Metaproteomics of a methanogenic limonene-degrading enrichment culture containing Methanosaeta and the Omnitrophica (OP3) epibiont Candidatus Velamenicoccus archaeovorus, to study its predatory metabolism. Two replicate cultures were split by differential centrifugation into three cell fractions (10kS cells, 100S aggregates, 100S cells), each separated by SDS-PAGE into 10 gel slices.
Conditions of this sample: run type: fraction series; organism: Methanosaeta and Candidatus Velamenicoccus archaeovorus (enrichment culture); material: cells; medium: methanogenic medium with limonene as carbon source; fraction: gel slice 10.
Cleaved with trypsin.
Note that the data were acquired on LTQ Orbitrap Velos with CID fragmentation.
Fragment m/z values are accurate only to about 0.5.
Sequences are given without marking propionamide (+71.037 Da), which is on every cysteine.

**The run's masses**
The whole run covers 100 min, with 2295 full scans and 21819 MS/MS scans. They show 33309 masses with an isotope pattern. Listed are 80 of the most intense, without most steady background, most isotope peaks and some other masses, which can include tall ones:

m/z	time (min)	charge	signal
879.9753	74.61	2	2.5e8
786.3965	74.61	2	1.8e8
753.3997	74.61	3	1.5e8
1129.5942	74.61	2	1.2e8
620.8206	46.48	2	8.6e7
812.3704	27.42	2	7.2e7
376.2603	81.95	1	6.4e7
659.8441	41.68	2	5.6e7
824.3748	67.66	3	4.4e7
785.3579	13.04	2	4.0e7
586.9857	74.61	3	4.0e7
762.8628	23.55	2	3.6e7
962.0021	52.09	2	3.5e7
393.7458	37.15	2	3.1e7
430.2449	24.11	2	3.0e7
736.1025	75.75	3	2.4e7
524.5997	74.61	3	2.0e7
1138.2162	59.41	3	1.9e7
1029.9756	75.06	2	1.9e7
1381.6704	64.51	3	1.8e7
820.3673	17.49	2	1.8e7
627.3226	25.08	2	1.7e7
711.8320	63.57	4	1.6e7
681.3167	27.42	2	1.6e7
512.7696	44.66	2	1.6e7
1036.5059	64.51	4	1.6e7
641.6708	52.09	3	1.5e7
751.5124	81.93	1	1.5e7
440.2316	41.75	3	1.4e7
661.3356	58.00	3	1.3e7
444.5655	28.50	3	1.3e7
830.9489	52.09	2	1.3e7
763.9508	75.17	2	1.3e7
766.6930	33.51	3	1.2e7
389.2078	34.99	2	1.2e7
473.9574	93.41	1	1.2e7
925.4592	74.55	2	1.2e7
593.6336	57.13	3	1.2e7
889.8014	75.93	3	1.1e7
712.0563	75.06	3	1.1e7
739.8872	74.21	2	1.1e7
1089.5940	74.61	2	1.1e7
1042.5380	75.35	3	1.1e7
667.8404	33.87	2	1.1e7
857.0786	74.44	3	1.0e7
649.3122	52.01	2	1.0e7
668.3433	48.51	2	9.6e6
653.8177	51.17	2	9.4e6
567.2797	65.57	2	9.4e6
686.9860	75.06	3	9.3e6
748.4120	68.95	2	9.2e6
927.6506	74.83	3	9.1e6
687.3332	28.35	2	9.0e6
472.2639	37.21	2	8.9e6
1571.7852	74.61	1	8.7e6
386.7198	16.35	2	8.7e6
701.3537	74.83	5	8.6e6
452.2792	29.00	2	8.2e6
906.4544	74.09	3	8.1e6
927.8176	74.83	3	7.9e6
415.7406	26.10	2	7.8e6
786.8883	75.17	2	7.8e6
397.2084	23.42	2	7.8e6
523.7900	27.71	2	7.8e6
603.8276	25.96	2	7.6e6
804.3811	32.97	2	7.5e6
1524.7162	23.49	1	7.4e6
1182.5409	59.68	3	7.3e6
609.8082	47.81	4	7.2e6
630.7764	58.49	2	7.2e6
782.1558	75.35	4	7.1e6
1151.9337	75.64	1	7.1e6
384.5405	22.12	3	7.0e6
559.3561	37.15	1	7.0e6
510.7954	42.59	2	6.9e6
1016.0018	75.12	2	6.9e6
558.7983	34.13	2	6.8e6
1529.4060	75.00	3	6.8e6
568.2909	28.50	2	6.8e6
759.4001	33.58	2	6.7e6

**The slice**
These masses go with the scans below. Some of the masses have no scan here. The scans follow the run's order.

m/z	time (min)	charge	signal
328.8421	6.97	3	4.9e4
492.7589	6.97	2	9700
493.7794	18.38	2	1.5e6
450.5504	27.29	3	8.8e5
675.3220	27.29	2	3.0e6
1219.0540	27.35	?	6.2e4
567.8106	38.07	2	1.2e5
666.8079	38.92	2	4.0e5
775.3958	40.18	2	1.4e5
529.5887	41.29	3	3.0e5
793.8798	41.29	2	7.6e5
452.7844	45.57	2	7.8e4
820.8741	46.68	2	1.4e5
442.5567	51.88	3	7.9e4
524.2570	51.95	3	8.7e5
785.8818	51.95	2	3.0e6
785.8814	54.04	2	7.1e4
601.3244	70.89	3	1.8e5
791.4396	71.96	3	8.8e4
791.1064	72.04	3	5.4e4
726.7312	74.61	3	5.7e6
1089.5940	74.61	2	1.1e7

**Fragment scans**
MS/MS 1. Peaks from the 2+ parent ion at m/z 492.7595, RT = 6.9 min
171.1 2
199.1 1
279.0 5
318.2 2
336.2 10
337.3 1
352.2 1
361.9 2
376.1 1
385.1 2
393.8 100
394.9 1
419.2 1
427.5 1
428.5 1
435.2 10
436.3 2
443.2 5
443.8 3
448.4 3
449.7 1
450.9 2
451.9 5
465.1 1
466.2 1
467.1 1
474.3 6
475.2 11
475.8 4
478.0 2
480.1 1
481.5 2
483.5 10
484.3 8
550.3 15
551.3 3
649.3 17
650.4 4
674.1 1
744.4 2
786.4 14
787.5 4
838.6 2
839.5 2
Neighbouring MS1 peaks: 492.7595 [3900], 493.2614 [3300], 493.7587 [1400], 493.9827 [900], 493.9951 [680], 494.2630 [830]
Fragment assignments: {"y4": 435.2, "y6": 649.3, "y7": 786.4, "y7 2+": 393.8, "y8 2+": 443.2, "b3": 336.2, "y5 or b5": 550.3, "prec-H2O 2+": 483.5, "y4 isotope": 436.3, "y6 isotope": 650.4, "y7 isotope": 787.5}
Likeliest peptide: VVHVDSSNK (0.99)

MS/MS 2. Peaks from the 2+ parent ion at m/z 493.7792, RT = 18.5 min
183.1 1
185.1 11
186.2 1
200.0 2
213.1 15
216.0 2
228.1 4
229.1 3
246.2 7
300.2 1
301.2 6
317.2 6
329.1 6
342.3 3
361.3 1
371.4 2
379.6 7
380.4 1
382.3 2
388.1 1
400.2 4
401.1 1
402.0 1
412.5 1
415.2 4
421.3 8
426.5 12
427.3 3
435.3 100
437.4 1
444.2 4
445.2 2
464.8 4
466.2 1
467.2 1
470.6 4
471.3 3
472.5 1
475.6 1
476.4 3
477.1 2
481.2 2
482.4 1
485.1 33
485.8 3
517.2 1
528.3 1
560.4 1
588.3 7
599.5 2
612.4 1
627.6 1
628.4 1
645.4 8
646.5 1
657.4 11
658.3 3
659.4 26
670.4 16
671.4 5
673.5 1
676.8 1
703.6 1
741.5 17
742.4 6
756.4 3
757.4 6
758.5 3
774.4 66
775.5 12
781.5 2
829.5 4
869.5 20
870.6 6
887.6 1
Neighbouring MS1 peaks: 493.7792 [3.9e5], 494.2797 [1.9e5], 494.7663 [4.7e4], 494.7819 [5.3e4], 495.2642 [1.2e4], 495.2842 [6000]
Fragment assignments: {"y2": 246.2, "y3": 317.2, "y6": 645.4, "y7": 774.4, "b2": 213.1, "b3": 342.3, "b5": 599.5, "b6": 670.4, "b7": 741.5, "b8": 869.5, "y2-H2O": 228.1, "y7-H2O": 756.4, "y7-NH3": 757.4, "a2": 185.1, "b8 2+ or y8-H2O 2+": 435.3, "prec-H2O 2+": 485.1, "y6 isotope": 646.5, "b6 isotope": 671.4, "b7 isotope": 742.4, "y7-NH3 isotope": 758.5, "y7 isotope": 775.5}
Likeliest peptide: VIEKEAAQV (0.99)

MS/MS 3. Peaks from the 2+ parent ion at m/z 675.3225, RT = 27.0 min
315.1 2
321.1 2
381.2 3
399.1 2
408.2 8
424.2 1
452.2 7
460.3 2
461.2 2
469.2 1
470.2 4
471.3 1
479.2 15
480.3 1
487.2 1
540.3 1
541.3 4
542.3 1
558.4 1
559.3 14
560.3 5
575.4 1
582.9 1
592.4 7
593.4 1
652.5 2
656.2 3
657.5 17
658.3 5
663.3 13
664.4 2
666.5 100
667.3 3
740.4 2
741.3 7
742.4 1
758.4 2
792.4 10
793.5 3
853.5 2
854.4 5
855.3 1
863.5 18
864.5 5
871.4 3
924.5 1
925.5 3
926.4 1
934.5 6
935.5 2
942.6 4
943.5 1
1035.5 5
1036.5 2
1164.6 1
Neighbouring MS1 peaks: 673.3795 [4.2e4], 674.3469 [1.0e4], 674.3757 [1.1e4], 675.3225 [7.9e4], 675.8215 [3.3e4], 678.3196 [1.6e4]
Fragment assignments: {"y2": 321.1, "y3": 408.2, "y4": 479.2, "y5": 592.4, "y6": 663.3, "y7": 792.4, "y8": 863.5, "y9": 934.5, "y10": 1035.5, "b8": 758.4, "b9": 871.4, "b10": 942.6, "y4-H2O": 461.2, "b5-NH3": 470.2, "b6-NH3": 541.3, "b8-NH3": 741.3, "b9-NH3": 854.4, "b10-NH3": 925.5, "prec-H2O 2+": 666.5, "b5-NH3 isotope": 471.3, "y4 isotope": 480.3, "b6-NH3 isotope": 542.3, "y5 isotope": 593.4, "y6 isotope": 664.4, "b8-NH3 isotope": 742.4, "y7 isotope": 793.5, "b9-NH3 isotope": 855.3, "y8 isotope": 864.5, "b10-NH3 isotope": 926.4, "y9 isotope": 935.5, "b10 isotope": 943.5, "y10 isotope": 1036.5}
Likeliest peptide: QGETAAEAIASCK (0.99)

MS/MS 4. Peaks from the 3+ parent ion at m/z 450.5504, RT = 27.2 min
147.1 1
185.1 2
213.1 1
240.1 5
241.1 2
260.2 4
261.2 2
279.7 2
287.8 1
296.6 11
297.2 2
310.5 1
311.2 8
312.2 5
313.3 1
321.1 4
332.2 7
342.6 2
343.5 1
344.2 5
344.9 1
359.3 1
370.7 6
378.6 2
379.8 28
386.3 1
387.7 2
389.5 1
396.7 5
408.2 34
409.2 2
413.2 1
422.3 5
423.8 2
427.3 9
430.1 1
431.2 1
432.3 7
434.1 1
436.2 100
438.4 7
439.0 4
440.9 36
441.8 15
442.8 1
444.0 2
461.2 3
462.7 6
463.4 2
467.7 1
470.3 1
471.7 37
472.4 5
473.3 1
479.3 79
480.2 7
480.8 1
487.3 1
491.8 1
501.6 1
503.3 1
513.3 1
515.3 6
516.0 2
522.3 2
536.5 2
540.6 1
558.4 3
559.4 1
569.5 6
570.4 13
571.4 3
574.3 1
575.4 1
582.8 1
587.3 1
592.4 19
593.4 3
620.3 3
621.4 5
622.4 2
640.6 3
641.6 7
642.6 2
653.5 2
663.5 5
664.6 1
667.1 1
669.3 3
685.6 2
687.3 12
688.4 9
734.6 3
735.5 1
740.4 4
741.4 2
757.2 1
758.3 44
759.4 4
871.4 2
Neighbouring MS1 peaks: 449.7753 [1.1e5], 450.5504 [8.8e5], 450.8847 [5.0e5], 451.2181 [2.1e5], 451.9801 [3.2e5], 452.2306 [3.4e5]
The same neutral mass as scan 3, at another charge and at about the same time. Recurring here: scan 3's b8, y2, y3, y4, y5 and y6.
Fragment assignments: {"y2": 321.1, "y3": 408.2, "y4": 479.3, "y4 2+": 240.1, "y5": 592.4, "y5 2+": 296.6, "y6": 663.5, "y6 2+": 332.2, "y7 2+": 396.7, "y8 2+": 432.3, "b6": 558.4, "b7": 687.3, "b7 2+": 344.2, "b8": 758.3, "b8 2+": 379.8, "b9 2+": 436.2, "b10 2+": 471.7, "b11 2+": 515.3, "y4-H2O": 461.2, "b7-H2O": 669.3, "b9-H2O 2+": 427.3, "y3 isotope": 409.2, "y4 isotope": 480.2, "b6 isotope": 559.4, "y6 isotope": 664.6, "b8 isotope": 759.4}
Likeliest peptide: QGETAAEAIASCK (0.99)

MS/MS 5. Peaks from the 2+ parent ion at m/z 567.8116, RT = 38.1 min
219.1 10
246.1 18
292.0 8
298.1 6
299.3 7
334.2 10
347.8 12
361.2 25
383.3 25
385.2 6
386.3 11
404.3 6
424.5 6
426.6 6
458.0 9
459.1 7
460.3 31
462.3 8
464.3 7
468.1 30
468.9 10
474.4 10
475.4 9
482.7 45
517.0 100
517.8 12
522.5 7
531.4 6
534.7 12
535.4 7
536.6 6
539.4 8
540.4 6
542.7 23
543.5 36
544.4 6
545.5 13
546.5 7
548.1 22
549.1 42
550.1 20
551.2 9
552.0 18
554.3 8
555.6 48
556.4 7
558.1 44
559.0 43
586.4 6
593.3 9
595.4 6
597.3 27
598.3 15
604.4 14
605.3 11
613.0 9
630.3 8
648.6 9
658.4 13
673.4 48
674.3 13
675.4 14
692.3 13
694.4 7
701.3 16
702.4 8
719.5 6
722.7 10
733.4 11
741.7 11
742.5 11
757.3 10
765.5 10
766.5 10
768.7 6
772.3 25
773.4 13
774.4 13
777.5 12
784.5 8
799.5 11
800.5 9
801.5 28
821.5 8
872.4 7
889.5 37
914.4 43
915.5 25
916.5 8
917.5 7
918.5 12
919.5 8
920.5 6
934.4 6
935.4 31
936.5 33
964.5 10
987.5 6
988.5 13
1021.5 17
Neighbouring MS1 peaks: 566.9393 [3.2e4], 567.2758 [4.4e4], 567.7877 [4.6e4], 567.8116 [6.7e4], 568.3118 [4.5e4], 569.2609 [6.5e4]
Fragment assignments: {"y2": 246.1, "y3": 361.2, "y4": 460.3, "y6": 673.4, "y7": 801.5, "y8": 964.5, "y8 2+": 482.7, "y9": 1021.5, "b3": 334.2, "b4": 462.3, "b6": 675.4, "b8": 889.5, "b9": 988.5, "b8-NH3": 872.4, "y6 isotope": 674.3}
Likeliest peptide: LGYQNVVDVK (0.99)

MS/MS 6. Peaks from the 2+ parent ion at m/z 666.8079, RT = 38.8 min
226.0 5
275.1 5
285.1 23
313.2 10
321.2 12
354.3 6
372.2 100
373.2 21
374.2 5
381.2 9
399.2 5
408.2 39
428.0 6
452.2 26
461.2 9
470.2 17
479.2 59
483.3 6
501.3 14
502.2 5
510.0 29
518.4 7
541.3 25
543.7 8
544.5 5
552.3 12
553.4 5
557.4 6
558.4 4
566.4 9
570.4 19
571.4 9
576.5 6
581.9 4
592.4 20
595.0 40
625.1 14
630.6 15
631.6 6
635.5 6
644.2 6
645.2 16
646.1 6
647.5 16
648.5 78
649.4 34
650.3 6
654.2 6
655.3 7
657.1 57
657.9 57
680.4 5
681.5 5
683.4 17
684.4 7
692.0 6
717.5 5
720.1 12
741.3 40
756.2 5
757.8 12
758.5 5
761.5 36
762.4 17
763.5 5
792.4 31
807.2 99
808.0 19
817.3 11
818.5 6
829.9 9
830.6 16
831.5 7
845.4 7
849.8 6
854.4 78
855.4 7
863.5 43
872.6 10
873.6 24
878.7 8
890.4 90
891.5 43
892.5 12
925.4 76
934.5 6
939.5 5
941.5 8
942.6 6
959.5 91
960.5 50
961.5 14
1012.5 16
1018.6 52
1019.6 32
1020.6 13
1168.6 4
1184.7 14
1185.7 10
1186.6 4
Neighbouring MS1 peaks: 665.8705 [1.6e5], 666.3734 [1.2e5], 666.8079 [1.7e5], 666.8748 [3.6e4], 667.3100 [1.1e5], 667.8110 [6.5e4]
Against scan 4, this peptide measures about 17.03 Da lighter. Recurring here: scan 4's y2, y3, y4 and y5. Shifted by that mass: scan 4's b6 to 541.3, b8 to 741.3.
Fragment assignments: {"y2": 321.2, "y3": 408.2, "y4": 479.2, "y5": 592.4, "y7": 792.4, "y8": 863.5, "y9": 934.5, "y10 2+": 518.4, "b4": 399.2, "b5": 470.2, "b6": 541.3, "b8": 741.3, "b9": 854.4, "b10": 925.4, "b11": 1012.5, "y4-H2O": 461.2, "y8-H2O": 845.4, "b4-H2O": 381.2, "b5-H2O": 452.2, "b12-H2O": 1168.6, "b9 isotope": 855.4}
Likeliest peptide: (-17.03)-QGETAAEAIASCK (0.99)

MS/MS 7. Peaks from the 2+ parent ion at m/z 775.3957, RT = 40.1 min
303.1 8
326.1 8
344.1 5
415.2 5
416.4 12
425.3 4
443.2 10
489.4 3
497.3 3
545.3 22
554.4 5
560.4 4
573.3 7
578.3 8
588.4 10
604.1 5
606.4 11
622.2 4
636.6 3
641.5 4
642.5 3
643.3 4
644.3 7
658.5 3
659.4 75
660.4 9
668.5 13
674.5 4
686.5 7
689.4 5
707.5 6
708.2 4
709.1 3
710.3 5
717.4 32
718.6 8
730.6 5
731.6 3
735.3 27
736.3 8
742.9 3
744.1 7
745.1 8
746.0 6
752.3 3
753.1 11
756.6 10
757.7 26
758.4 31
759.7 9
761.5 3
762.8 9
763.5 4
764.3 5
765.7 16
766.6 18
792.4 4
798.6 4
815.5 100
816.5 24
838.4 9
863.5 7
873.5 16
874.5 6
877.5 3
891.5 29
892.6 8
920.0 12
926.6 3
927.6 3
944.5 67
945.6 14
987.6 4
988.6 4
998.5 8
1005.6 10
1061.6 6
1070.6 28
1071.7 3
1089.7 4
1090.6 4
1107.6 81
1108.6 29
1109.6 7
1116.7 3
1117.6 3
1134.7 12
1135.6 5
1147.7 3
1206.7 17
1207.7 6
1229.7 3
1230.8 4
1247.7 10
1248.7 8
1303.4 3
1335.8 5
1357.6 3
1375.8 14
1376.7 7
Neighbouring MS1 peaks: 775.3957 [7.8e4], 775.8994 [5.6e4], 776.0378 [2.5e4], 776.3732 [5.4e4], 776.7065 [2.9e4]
Fragment assignments: no ion series assigned
Likeliest peptide: not identified

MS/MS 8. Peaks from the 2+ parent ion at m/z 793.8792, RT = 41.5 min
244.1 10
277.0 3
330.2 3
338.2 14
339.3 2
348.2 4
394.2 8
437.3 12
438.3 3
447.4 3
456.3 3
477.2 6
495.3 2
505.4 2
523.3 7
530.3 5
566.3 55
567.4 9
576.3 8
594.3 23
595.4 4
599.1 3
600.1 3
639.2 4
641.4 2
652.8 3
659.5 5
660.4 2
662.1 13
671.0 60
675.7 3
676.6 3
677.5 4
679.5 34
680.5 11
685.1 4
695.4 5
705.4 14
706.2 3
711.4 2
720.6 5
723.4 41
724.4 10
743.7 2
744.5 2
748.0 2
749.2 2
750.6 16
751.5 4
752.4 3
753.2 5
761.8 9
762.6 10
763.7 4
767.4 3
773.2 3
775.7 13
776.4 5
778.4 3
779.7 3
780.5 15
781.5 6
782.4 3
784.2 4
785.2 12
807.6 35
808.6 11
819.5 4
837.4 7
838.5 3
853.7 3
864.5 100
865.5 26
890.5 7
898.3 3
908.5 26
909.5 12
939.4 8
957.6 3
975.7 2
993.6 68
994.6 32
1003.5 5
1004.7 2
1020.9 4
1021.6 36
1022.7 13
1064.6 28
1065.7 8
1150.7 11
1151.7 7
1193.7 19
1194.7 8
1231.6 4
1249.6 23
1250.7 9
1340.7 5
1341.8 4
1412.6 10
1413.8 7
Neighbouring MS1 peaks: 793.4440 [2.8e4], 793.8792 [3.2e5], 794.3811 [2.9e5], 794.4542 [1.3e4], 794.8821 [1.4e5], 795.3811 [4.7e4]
Fragment assignments: {"y2": 338.2, "y3": 437.3, "y4": 566.3, "y5": 679.5, "y6": 750.6, "y7": 807.6, "y8": 864.5, "y9": 993.6, "y10": 1064.6, "y11": 1193.7, "y12": 1340.7, "y12 2+": 671.0, "b3": 394.2, "b4": 523.3, "b5": 594.3, "b6": 723.4, "b7": 780.5, "b8": 837.4, "b9": 908.5, "b10": 1021.6, "b11": 1150.7, "b12": 1249.6, "b13": 1412.6, "y9-H2O": 975.7, "y12-H2O 2+": 662.1, "b4-H2O": 505.4, "b5-H2O": 576.3, "b6-H2O": 705.4, "b9-H2O": 890.5, "b10-H2O": 1003.5, "b12-H2O": 1231.6, "a4": 495.3, "a6": 695.4, "prec-H2O 2+": 785.2, "y3 isotope": 438.3, "y4 isotope": 567.4, "b5 isotope": 595.4, "y5 isotope": 680.5, "b6-H2O isotope": 706.2, "b6 isotope": 724.4, "y6 isotope": 751.5, "b7 isotope": 781.5, "y7 isotope": 808.6, "b8 isotope": 838.5, "y8 isotope": 865.5, "b9 isotope": 909.5, "y9 isotope": 994.6, "b10-H2O isotope": 1004.7, "b10 isotope": 1022.7, "y10 isotope": 1065.7, "b11 isotope": 1151.7, "y11 isotope": 1194.7, "b12 isotope": 1250.7, "y12 isotope": 1341.8, "b13 isotope": 1413.8}
Likeliest peptide: FVM(+15.99)EAEGGAIEVYR (0.99)

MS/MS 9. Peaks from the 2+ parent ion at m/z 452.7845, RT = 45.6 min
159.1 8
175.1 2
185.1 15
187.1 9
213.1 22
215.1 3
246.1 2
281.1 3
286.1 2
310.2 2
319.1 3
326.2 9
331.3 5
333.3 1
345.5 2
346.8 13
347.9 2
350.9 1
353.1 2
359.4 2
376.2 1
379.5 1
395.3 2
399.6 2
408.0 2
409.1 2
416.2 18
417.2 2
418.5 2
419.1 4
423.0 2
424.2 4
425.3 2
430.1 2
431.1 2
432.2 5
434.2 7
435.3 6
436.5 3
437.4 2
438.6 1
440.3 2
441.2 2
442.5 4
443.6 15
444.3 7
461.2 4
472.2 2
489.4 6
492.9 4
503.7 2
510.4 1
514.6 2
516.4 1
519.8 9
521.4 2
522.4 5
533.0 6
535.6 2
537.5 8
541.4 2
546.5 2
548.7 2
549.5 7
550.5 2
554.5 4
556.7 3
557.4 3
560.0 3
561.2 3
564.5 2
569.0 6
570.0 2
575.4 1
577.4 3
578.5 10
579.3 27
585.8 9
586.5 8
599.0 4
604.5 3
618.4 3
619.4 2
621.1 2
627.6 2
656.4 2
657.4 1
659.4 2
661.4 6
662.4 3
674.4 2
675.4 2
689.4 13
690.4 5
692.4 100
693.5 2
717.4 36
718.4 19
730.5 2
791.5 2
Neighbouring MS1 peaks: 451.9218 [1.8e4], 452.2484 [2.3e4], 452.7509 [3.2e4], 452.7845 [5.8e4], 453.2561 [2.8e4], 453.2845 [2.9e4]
Fragment assignments: {"y2": 246.1, "y4": 416.2, "y5": 579.3, "y6": 692.4, "y6 2+": 346.8, "b2": 213.1, "b3": 326.2, "b4": 489.4, "b6": 659.4, "a2": 185.1, "prec-H2O 2+": 443.6, "y4 isotope": 417.2, "y6 isotope": 693.5}
Likeliest peptide: LVLYGLAR (0.99)

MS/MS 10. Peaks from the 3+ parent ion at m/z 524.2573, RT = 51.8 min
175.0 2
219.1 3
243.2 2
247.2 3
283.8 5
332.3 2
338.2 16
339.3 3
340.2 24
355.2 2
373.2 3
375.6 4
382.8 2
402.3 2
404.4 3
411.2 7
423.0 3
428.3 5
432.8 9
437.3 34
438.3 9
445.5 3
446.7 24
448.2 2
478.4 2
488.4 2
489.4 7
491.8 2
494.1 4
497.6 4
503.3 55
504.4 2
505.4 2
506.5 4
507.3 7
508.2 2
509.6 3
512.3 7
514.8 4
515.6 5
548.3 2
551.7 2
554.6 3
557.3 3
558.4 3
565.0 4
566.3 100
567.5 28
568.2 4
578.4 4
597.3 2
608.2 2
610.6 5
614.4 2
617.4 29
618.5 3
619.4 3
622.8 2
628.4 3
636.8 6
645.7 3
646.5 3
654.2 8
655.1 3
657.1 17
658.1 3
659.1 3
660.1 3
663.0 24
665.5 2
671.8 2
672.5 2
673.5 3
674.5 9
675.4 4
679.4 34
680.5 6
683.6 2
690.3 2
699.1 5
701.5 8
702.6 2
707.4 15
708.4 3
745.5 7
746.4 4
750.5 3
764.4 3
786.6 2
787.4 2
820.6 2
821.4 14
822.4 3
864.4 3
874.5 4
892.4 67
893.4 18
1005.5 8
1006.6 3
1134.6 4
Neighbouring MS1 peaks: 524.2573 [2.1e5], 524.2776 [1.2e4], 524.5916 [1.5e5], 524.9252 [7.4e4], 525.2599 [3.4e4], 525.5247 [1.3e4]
Compared with scan 8, this peptide measures about 15.99 Da lighter. Shared peaks include that scan's y2, y3, y4, y5, y6 and y8. Moved by the same mass: that scan's b4 to 507.3, b6 to 707.4, b7 to 764.4, b8 to 821.4, b9 to 892.4.
Fragment assignments: {"y2": 338.2, "y3": 437.3, "y4": 566.3, "y5": 679.4, "y5 2+": 340.2, "y6": 750.5, "y7 2+": 404.4, "y8": 864.4, "y8 2+": 432.8, "y12 2+": 663.0, "b2": 247.2, "b4": 507.3, "b6": 707.4, "b7": 764.4, "b8": 821.4, "b9": 892.4, "b9 2+": 446.7, "b10": 1005.5, "b10 2+": 503.3, "b11": 1134.6, "b12 2+": 617.4, "y4-H2O": 548.3, "y3 isotope": 438.3, "b4 isotope": 508.2, "y4 isotope": 567.5, "y5 isotope": 680.5, "b6 isotope": 708.4, "b8 isotope": 822.4, "b9 isotope": 893.4, "b10 isotope": 1006.6}
Likeliest peptide: FVMEAEGGAIEVYR (0.99)

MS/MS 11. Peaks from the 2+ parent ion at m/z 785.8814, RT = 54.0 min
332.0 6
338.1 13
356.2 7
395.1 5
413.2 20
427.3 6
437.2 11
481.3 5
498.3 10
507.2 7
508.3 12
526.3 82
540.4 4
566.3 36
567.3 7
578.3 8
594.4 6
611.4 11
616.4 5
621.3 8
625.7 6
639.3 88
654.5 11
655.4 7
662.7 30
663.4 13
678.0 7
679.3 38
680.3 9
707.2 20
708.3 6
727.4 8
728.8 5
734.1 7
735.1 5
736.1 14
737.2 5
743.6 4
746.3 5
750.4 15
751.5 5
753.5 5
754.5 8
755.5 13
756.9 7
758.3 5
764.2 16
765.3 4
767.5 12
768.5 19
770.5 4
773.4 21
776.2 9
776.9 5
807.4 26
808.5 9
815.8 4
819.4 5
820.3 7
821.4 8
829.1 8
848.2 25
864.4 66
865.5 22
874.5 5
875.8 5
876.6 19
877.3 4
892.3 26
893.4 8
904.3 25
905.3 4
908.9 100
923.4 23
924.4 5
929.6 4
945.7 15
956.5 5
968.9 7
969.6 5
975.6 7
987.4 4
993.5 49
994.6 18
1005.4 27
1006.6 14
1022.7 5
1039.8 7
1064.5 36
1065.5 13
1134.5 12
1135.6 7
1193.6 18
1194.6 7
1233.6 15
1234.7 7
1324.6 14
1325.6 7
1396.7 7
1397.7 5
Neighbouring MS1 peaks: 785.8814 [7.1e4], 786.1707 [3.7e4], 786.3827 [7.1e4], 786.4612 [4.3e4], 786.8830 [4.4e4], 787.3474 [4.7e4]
The same neutral mass as scan 10, at another charge, but 2 min later. Shared peaks include scan 10's b11, y2, y3, y4, y5, y6, y8 and y12 2+.
Fragment assignments: {"y2": 338.1, "y3": 437.2, "y4": 566.3, "y5": 679.3, "y6": 750.4, "y7": 807.4, "y8": 864.4, "y9": 993.5, "y10": 1064.5, "y11": 1193.6, "y12": 1324.6, "y12 2+": 662.7, "b4": 507.2, "b5": 578.3, "b6": 707.2, "b7": 764.2, "b8": 821.4, "b9": 892.3, "b10": 1005.4, "b11": 1134.5, "b12": 1233.6, "b13": 1396.7, "b7-H2O": 746.3, "b10-H2O": 987.4, "prec-H2O 2+": 776.9, "y4 isotope": 567.3, "y5 isotope": 680.3, "b6 isotope": 708.3, "y6 isotope": 751.5, "b7 isotope": 765.3, "y7 isotope": 808.5, "y8 isotope": 865.5, "b9 isotope": 893.4, "y9 isotope": 994.6, "b10 isotope": 1006.6, "y10 isotope": 1065.5, "b11 isotope": 1135.6, "y11 isotope": 1194.6, "b12 isotope": 1234.7, "y12 isotope": 1325.6, "b13 isotope": 1397.7}
Likeliest peptide: FVMEAEGGAIEVYR (0.99)

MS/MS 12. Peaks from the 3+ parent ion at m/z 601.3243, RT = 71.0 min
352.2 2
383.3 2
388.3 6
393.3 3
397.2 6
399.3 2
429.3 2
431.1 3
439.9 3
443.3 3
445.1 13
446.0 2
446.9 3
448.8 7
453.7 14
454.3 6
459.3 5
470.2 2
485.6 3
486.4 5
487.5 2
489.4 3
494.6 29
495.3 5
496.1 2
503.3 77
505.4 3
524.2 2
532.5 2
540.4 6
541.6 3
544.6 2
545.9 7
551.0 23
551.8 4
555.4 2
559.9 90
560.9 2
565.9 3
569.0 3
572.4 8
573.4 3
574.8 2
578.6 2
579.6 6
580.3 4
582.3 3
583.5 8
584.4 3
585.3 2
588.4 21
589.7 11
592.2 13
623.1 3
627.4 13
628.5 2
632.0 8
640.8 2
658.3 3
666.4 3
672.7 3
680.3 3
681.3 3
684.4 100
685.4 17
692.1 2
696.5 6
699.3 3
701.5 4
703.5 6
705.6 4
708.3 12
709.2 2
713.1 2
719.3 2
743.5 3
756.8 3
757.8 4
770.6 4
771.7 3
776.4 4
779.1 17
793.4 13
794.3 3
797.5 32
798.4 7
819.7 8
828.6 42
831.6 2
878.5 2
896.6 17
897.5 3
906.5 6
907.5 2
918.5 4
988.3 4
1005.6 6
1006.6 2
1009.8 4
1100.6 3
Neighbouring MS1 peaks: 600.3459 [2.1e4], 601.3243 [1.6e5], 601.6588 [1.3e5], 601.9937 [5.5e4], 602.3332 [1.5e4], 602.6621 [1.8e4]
Fragment assignments: {"y3": 393.3, "y4": 540.4, "y5": 627.4, "y6": 684.4, "y7": 797.5, "y8": 896.6, "y8 2+": 448.8, "b4": 495.3, "b6": 680.3, "b7": 793.4, "b8": 906.5, "b8 2+": 453.7, "b9": 1005.6, "b9 2+": 503.3, "b10 2+": 559.9, "b11 2+": 588.4, "b14 2+": 779.1, "b15 2+": 828.6, "y6-H2O": 666.4, "b9-H2O 2+": 494.6, "b10-H2O 2+": 551.0, "b15-H2O 2+": 819.7, "a3": 352.2, "b8-H2O 2+ or b8-NH3 2+": 445.1, "b4 isotope": 496.1, "y4 isotope": 541.6, "y5 isotope": 628.5, "y6 isotope": 685.4, "b7 isotope": 794.3, "y7 isotope": 798.4, "y8 isotope": 897.5, "b8 isotope": 907.5, "b9 isotope": 1006.6}
Likeliest peptide: QHNDANILVLGSFFVK (0.99)

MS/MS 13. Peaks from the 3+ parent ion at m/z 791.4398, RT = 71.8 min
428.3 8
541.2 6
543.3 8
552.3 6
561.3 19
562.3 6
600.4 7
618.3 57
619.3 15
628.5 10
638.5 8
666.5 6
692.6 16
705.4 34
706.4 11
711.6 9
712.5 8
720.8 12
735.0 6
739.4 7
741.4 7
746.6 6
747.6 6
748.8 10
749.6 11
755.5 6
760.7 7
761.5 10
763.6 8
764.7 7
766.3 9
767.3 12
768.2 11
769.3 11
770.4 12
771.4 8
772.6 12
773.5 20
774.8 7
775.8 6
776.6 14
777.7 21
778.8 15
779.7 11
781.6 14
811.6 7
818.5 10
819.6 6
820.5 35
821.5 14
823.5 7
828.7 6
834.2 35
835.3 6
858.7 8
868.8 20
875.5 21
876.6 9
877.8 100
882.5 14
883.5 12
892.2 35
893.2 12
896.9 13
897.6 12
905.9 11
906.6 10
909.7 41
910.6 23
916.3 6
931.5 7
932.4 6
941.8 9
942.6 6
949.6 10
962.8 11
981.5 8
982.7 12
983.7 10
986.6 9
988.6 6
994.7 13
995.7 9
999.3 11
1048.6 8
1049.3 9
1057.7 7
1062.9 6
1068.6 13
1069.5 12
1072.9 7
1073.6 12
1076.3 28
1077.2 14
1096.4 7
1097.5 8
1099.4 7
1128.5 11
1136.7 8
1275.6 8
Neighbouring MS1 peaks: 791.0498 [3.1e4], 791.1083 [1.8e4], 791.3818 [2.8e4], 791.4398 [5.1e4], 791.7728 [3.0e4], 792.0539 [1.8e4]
Fragment assignments: {"y5": 561.3, "y6": 618.3, "y7": 705.4, "y8": 818.5, "y9": 875.5, "y13 2+": 628.5, "b8": 931.5, "b15 2+": 777.7, "b16 2+": 834.2, "b17 2+": 877.8, "b21 2+": 1048.6, "b22 2+": 1099.4, "y5-H2O": 543.3, "y6-H2O": 600.4, "y14 2+ or b13 2+": 692.6, "y5 isotope": 562.3, "y6 isotope": 619.3, "y7 isotope": 706.4, "y8 isotope": 819.6, "y9 isotope": 876.6}
Likeliest peptide: IIDLSLEFGKPVALGISGPGMTR selected as M+1 (0.99)

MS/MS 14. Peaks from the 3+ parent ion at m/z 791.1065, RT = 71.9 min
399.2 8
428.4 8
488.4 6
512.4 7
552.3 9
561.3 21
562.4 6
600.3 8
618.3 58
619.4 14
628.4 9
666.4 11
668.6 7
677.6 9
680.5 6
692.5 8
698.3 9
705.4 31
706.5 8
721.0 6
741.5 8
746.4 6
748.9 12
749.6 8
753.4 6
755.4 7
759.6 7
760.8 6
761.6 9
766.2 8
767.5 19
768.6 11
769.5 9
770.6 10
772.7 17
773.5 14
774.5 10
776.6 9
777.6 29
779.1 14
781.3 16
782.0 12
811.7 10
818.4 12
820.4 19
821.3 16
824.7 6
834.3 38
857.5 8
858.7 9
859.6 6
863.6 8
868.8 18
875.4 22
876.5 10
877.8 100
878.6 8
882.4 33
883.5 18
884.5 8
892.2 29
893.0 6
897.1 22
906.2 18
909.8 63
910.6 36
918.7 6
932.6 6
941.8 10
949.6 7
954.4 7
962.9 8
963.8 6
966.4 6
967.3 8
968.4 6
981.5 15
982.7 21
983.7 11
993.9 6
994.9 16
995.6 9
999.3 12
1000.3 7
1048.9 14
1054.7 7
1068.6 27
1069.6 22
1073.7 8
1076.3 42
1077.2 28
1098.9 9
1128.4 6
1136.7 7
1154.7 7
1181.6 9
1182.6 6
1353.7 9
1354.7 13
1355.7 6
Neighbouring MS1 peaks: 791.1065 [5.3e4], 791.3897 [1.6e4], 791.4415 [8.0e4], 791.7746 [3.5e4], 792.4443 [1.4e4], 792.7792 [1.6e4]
Fragment assignments: {"y5": 561.3, "y6": 618.3, "y7": 705.4, "y8": 818.4, "y9": 875.4, "y13 2+": 628.4, "y15 2+": 721.0, "y20 3+": 677.6, "b14 2+": 748.9, "b15 2+": 777.6, "b16 2+": 834.3, "b17 2+": 877.8, "b18 2+": 906.2, "b21 2+": 1048.9, "y6-H2O": 600.3, "y9-H2O": 857.5, "y5 isotope": 562.4, "y6 isotope": 619.4, "y7 isotope": 706.5, "y9 isotope": 876.5}
Likeliest peptide: IIDLSLEFGKPVALGISGPGMTR (0.99)

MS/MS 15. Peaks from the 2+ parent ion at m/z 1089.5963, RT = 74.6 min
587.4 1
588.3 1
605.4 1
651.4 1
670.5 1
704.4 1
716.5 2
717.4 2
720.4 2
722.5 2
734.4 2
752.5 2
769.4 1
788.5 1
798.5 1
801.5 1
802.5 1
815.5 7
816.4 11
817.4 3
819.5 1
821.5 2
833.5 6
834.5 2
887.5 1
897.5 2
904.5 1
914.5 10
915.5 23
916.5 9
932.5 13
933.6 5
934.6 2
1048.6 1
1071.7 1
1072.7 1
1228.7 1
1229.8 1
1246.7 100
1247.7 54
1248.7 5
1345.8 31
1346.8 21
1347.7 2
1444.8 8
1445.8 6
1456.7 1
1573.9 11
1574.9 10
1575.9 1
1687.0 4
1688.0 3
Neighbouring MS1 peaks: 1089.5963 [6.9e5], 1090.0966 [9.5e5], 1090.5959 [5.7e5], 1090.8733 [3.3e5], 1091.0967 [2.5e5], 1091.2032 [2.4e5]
Fragment assignments: {"y13": 1246.7, "y14": 1345.8, "y15": 1444.8, "y16": 1573.9, "y17": 1687.0, "b7": 833.5, "b8": 932.5, "b6-NH3": 717.4, "b7-H2O": 815.5, "b7-NH3": 816.4, "b8-H2O": 914.5, "b8-NH3": 915.5, "b7-NH3 isotope": 817.4, "b7 isotope": 834.5, "b8 isotope": 933.6, "y13 isotope": 1247.7, "y14 isotope": 1346.8, "y15 isotope": 1445.8, "y16 isotope": 1574.9, "y17 isotope": 1688.0}
Likeliest peptide: YNTLIEVVPTNIVASAAGFAK (0.99)

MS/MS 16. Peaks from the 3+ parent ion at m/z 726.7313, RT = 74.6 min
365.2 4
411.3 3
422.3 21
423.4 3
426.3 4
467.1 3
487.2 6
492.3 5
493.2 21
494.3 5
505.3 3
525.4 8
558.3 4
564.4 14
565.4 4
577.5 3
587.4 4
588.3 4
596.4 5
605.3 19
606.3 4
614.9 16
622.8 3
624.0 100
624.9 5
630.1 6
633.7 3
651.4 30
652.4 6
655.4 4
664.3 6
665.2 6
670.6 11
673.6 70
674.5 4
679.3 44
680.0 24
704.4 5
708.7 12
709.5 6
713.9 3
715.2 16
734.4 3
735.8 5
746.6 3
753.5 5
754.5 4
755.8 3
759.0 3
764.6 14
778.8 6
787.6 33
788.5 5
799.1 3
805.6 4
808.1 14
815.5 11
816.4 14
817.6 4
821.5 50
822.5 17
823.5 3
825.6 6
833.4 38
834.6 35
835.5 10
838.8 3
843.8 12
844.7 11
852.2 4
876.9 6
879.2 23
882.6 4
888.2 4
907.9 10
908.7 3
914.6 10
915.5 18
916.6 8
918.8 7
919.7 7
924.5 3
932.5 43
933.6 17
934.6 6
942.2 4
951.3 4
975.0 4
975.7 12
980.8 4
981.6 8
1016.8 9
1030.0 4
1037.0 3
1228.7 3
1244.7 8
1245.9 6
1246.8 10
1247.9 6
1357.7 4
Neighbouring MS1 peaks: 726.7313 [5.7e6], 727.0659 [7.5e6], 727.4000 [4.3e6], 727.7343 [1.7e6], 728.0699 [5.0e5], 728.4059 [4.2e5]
The same neutral mass as scan 15, at another charge and at about the same time. The peaks in common include scan 15's b7, b8 and y13.
Fragment assignments: {"y3": 365.2, "y4": 422.3, "y5": 493.2, "y6": 564.4, "y7": 651.4, "y9": 821.5, "y13": 1246.8, "y13 2+": 624.0, "y14 2+": 673.6, "y16 2+": 787.6, "b4": 492.3, "b5": 605.3, "b6": 734.4, "b7": 833.4, "b8": 932.5, "b11": 1244.7, "b11 2+": 622.8, "b12": 1357.7, "b12 2+": 679.3, "b14 2+": 764.6, "b15 2+": 808.1, "b17 2+": 879.2, "b18 2+": 907.9, "b20 2+": 1016.8, "y13-H2O 2+": 614.9, "b5-NH3": 588.3, "b7-H2O": 815.5, "b7-NH3": 816.4, "b8-H2O": 914.6, "b8-NH3": 915.5, "b12-H2O 2+": 670.6, "b16 2+ or y17 2+": 843.8, "y4 isotope": 423.4, "y5 isotope": 494.3, "y6 isotope": 565.4, "b5 isotope": 606.3, "y7 isotope": 652.4, "b7-NH3 isotope": 817.6, "y9 isotope": 822.5, "b8-NH3 isotope": 916.6, "b8 isotope": 933.6, "b11 isotope": 1245.9, "y13 isotope": 1247.9}
Likeliest peptide: YNTLIEVVPTNIVASAAGFAK (0.99)

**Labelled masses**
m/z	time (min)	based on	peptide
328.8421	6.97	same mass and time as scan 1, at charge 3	VVHVDSSNK
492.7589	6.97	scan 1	VVHVDSSNK
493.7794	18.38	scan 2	VIEKEAAQV
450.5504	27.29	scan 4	QGETAAEAIASCK
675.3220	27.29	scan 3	QGETAAEAIASCK
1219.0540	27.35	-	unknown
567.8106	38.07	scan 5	LGYQNVVDVK
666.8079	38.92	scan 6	(-17.03)-QGETAAEAIASCK
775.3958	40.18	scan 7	unknown
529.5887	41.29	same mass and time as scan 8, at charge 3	FVM(+15.99)EAEGGAIEVYR
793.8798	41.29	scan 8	FVM(+15.99)EAEGGAIEVYR
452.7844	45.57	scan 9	LVLYGLAR
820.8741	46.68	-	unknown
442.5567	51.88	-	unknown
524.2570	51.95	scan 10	FVMEAEGGAIEVYR
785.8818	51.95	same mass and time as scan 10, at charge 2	FVMEAEGGAIEVYR
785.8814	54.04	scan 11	FVMEAEGGAIEVYR
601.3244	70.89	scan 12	QHNDANILVLGSFFVK
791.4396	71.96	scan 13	IIDLSLEFGKPVALGISGPGMTR selected as M+1
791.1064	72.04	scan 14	IIDLSLEFGKPVALGISGPGMTR
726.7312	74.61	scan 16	YNTLIEVVPTNIVASAAGFAK
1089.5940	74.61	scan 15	YNTLIEVVPTNIVASAAGFAK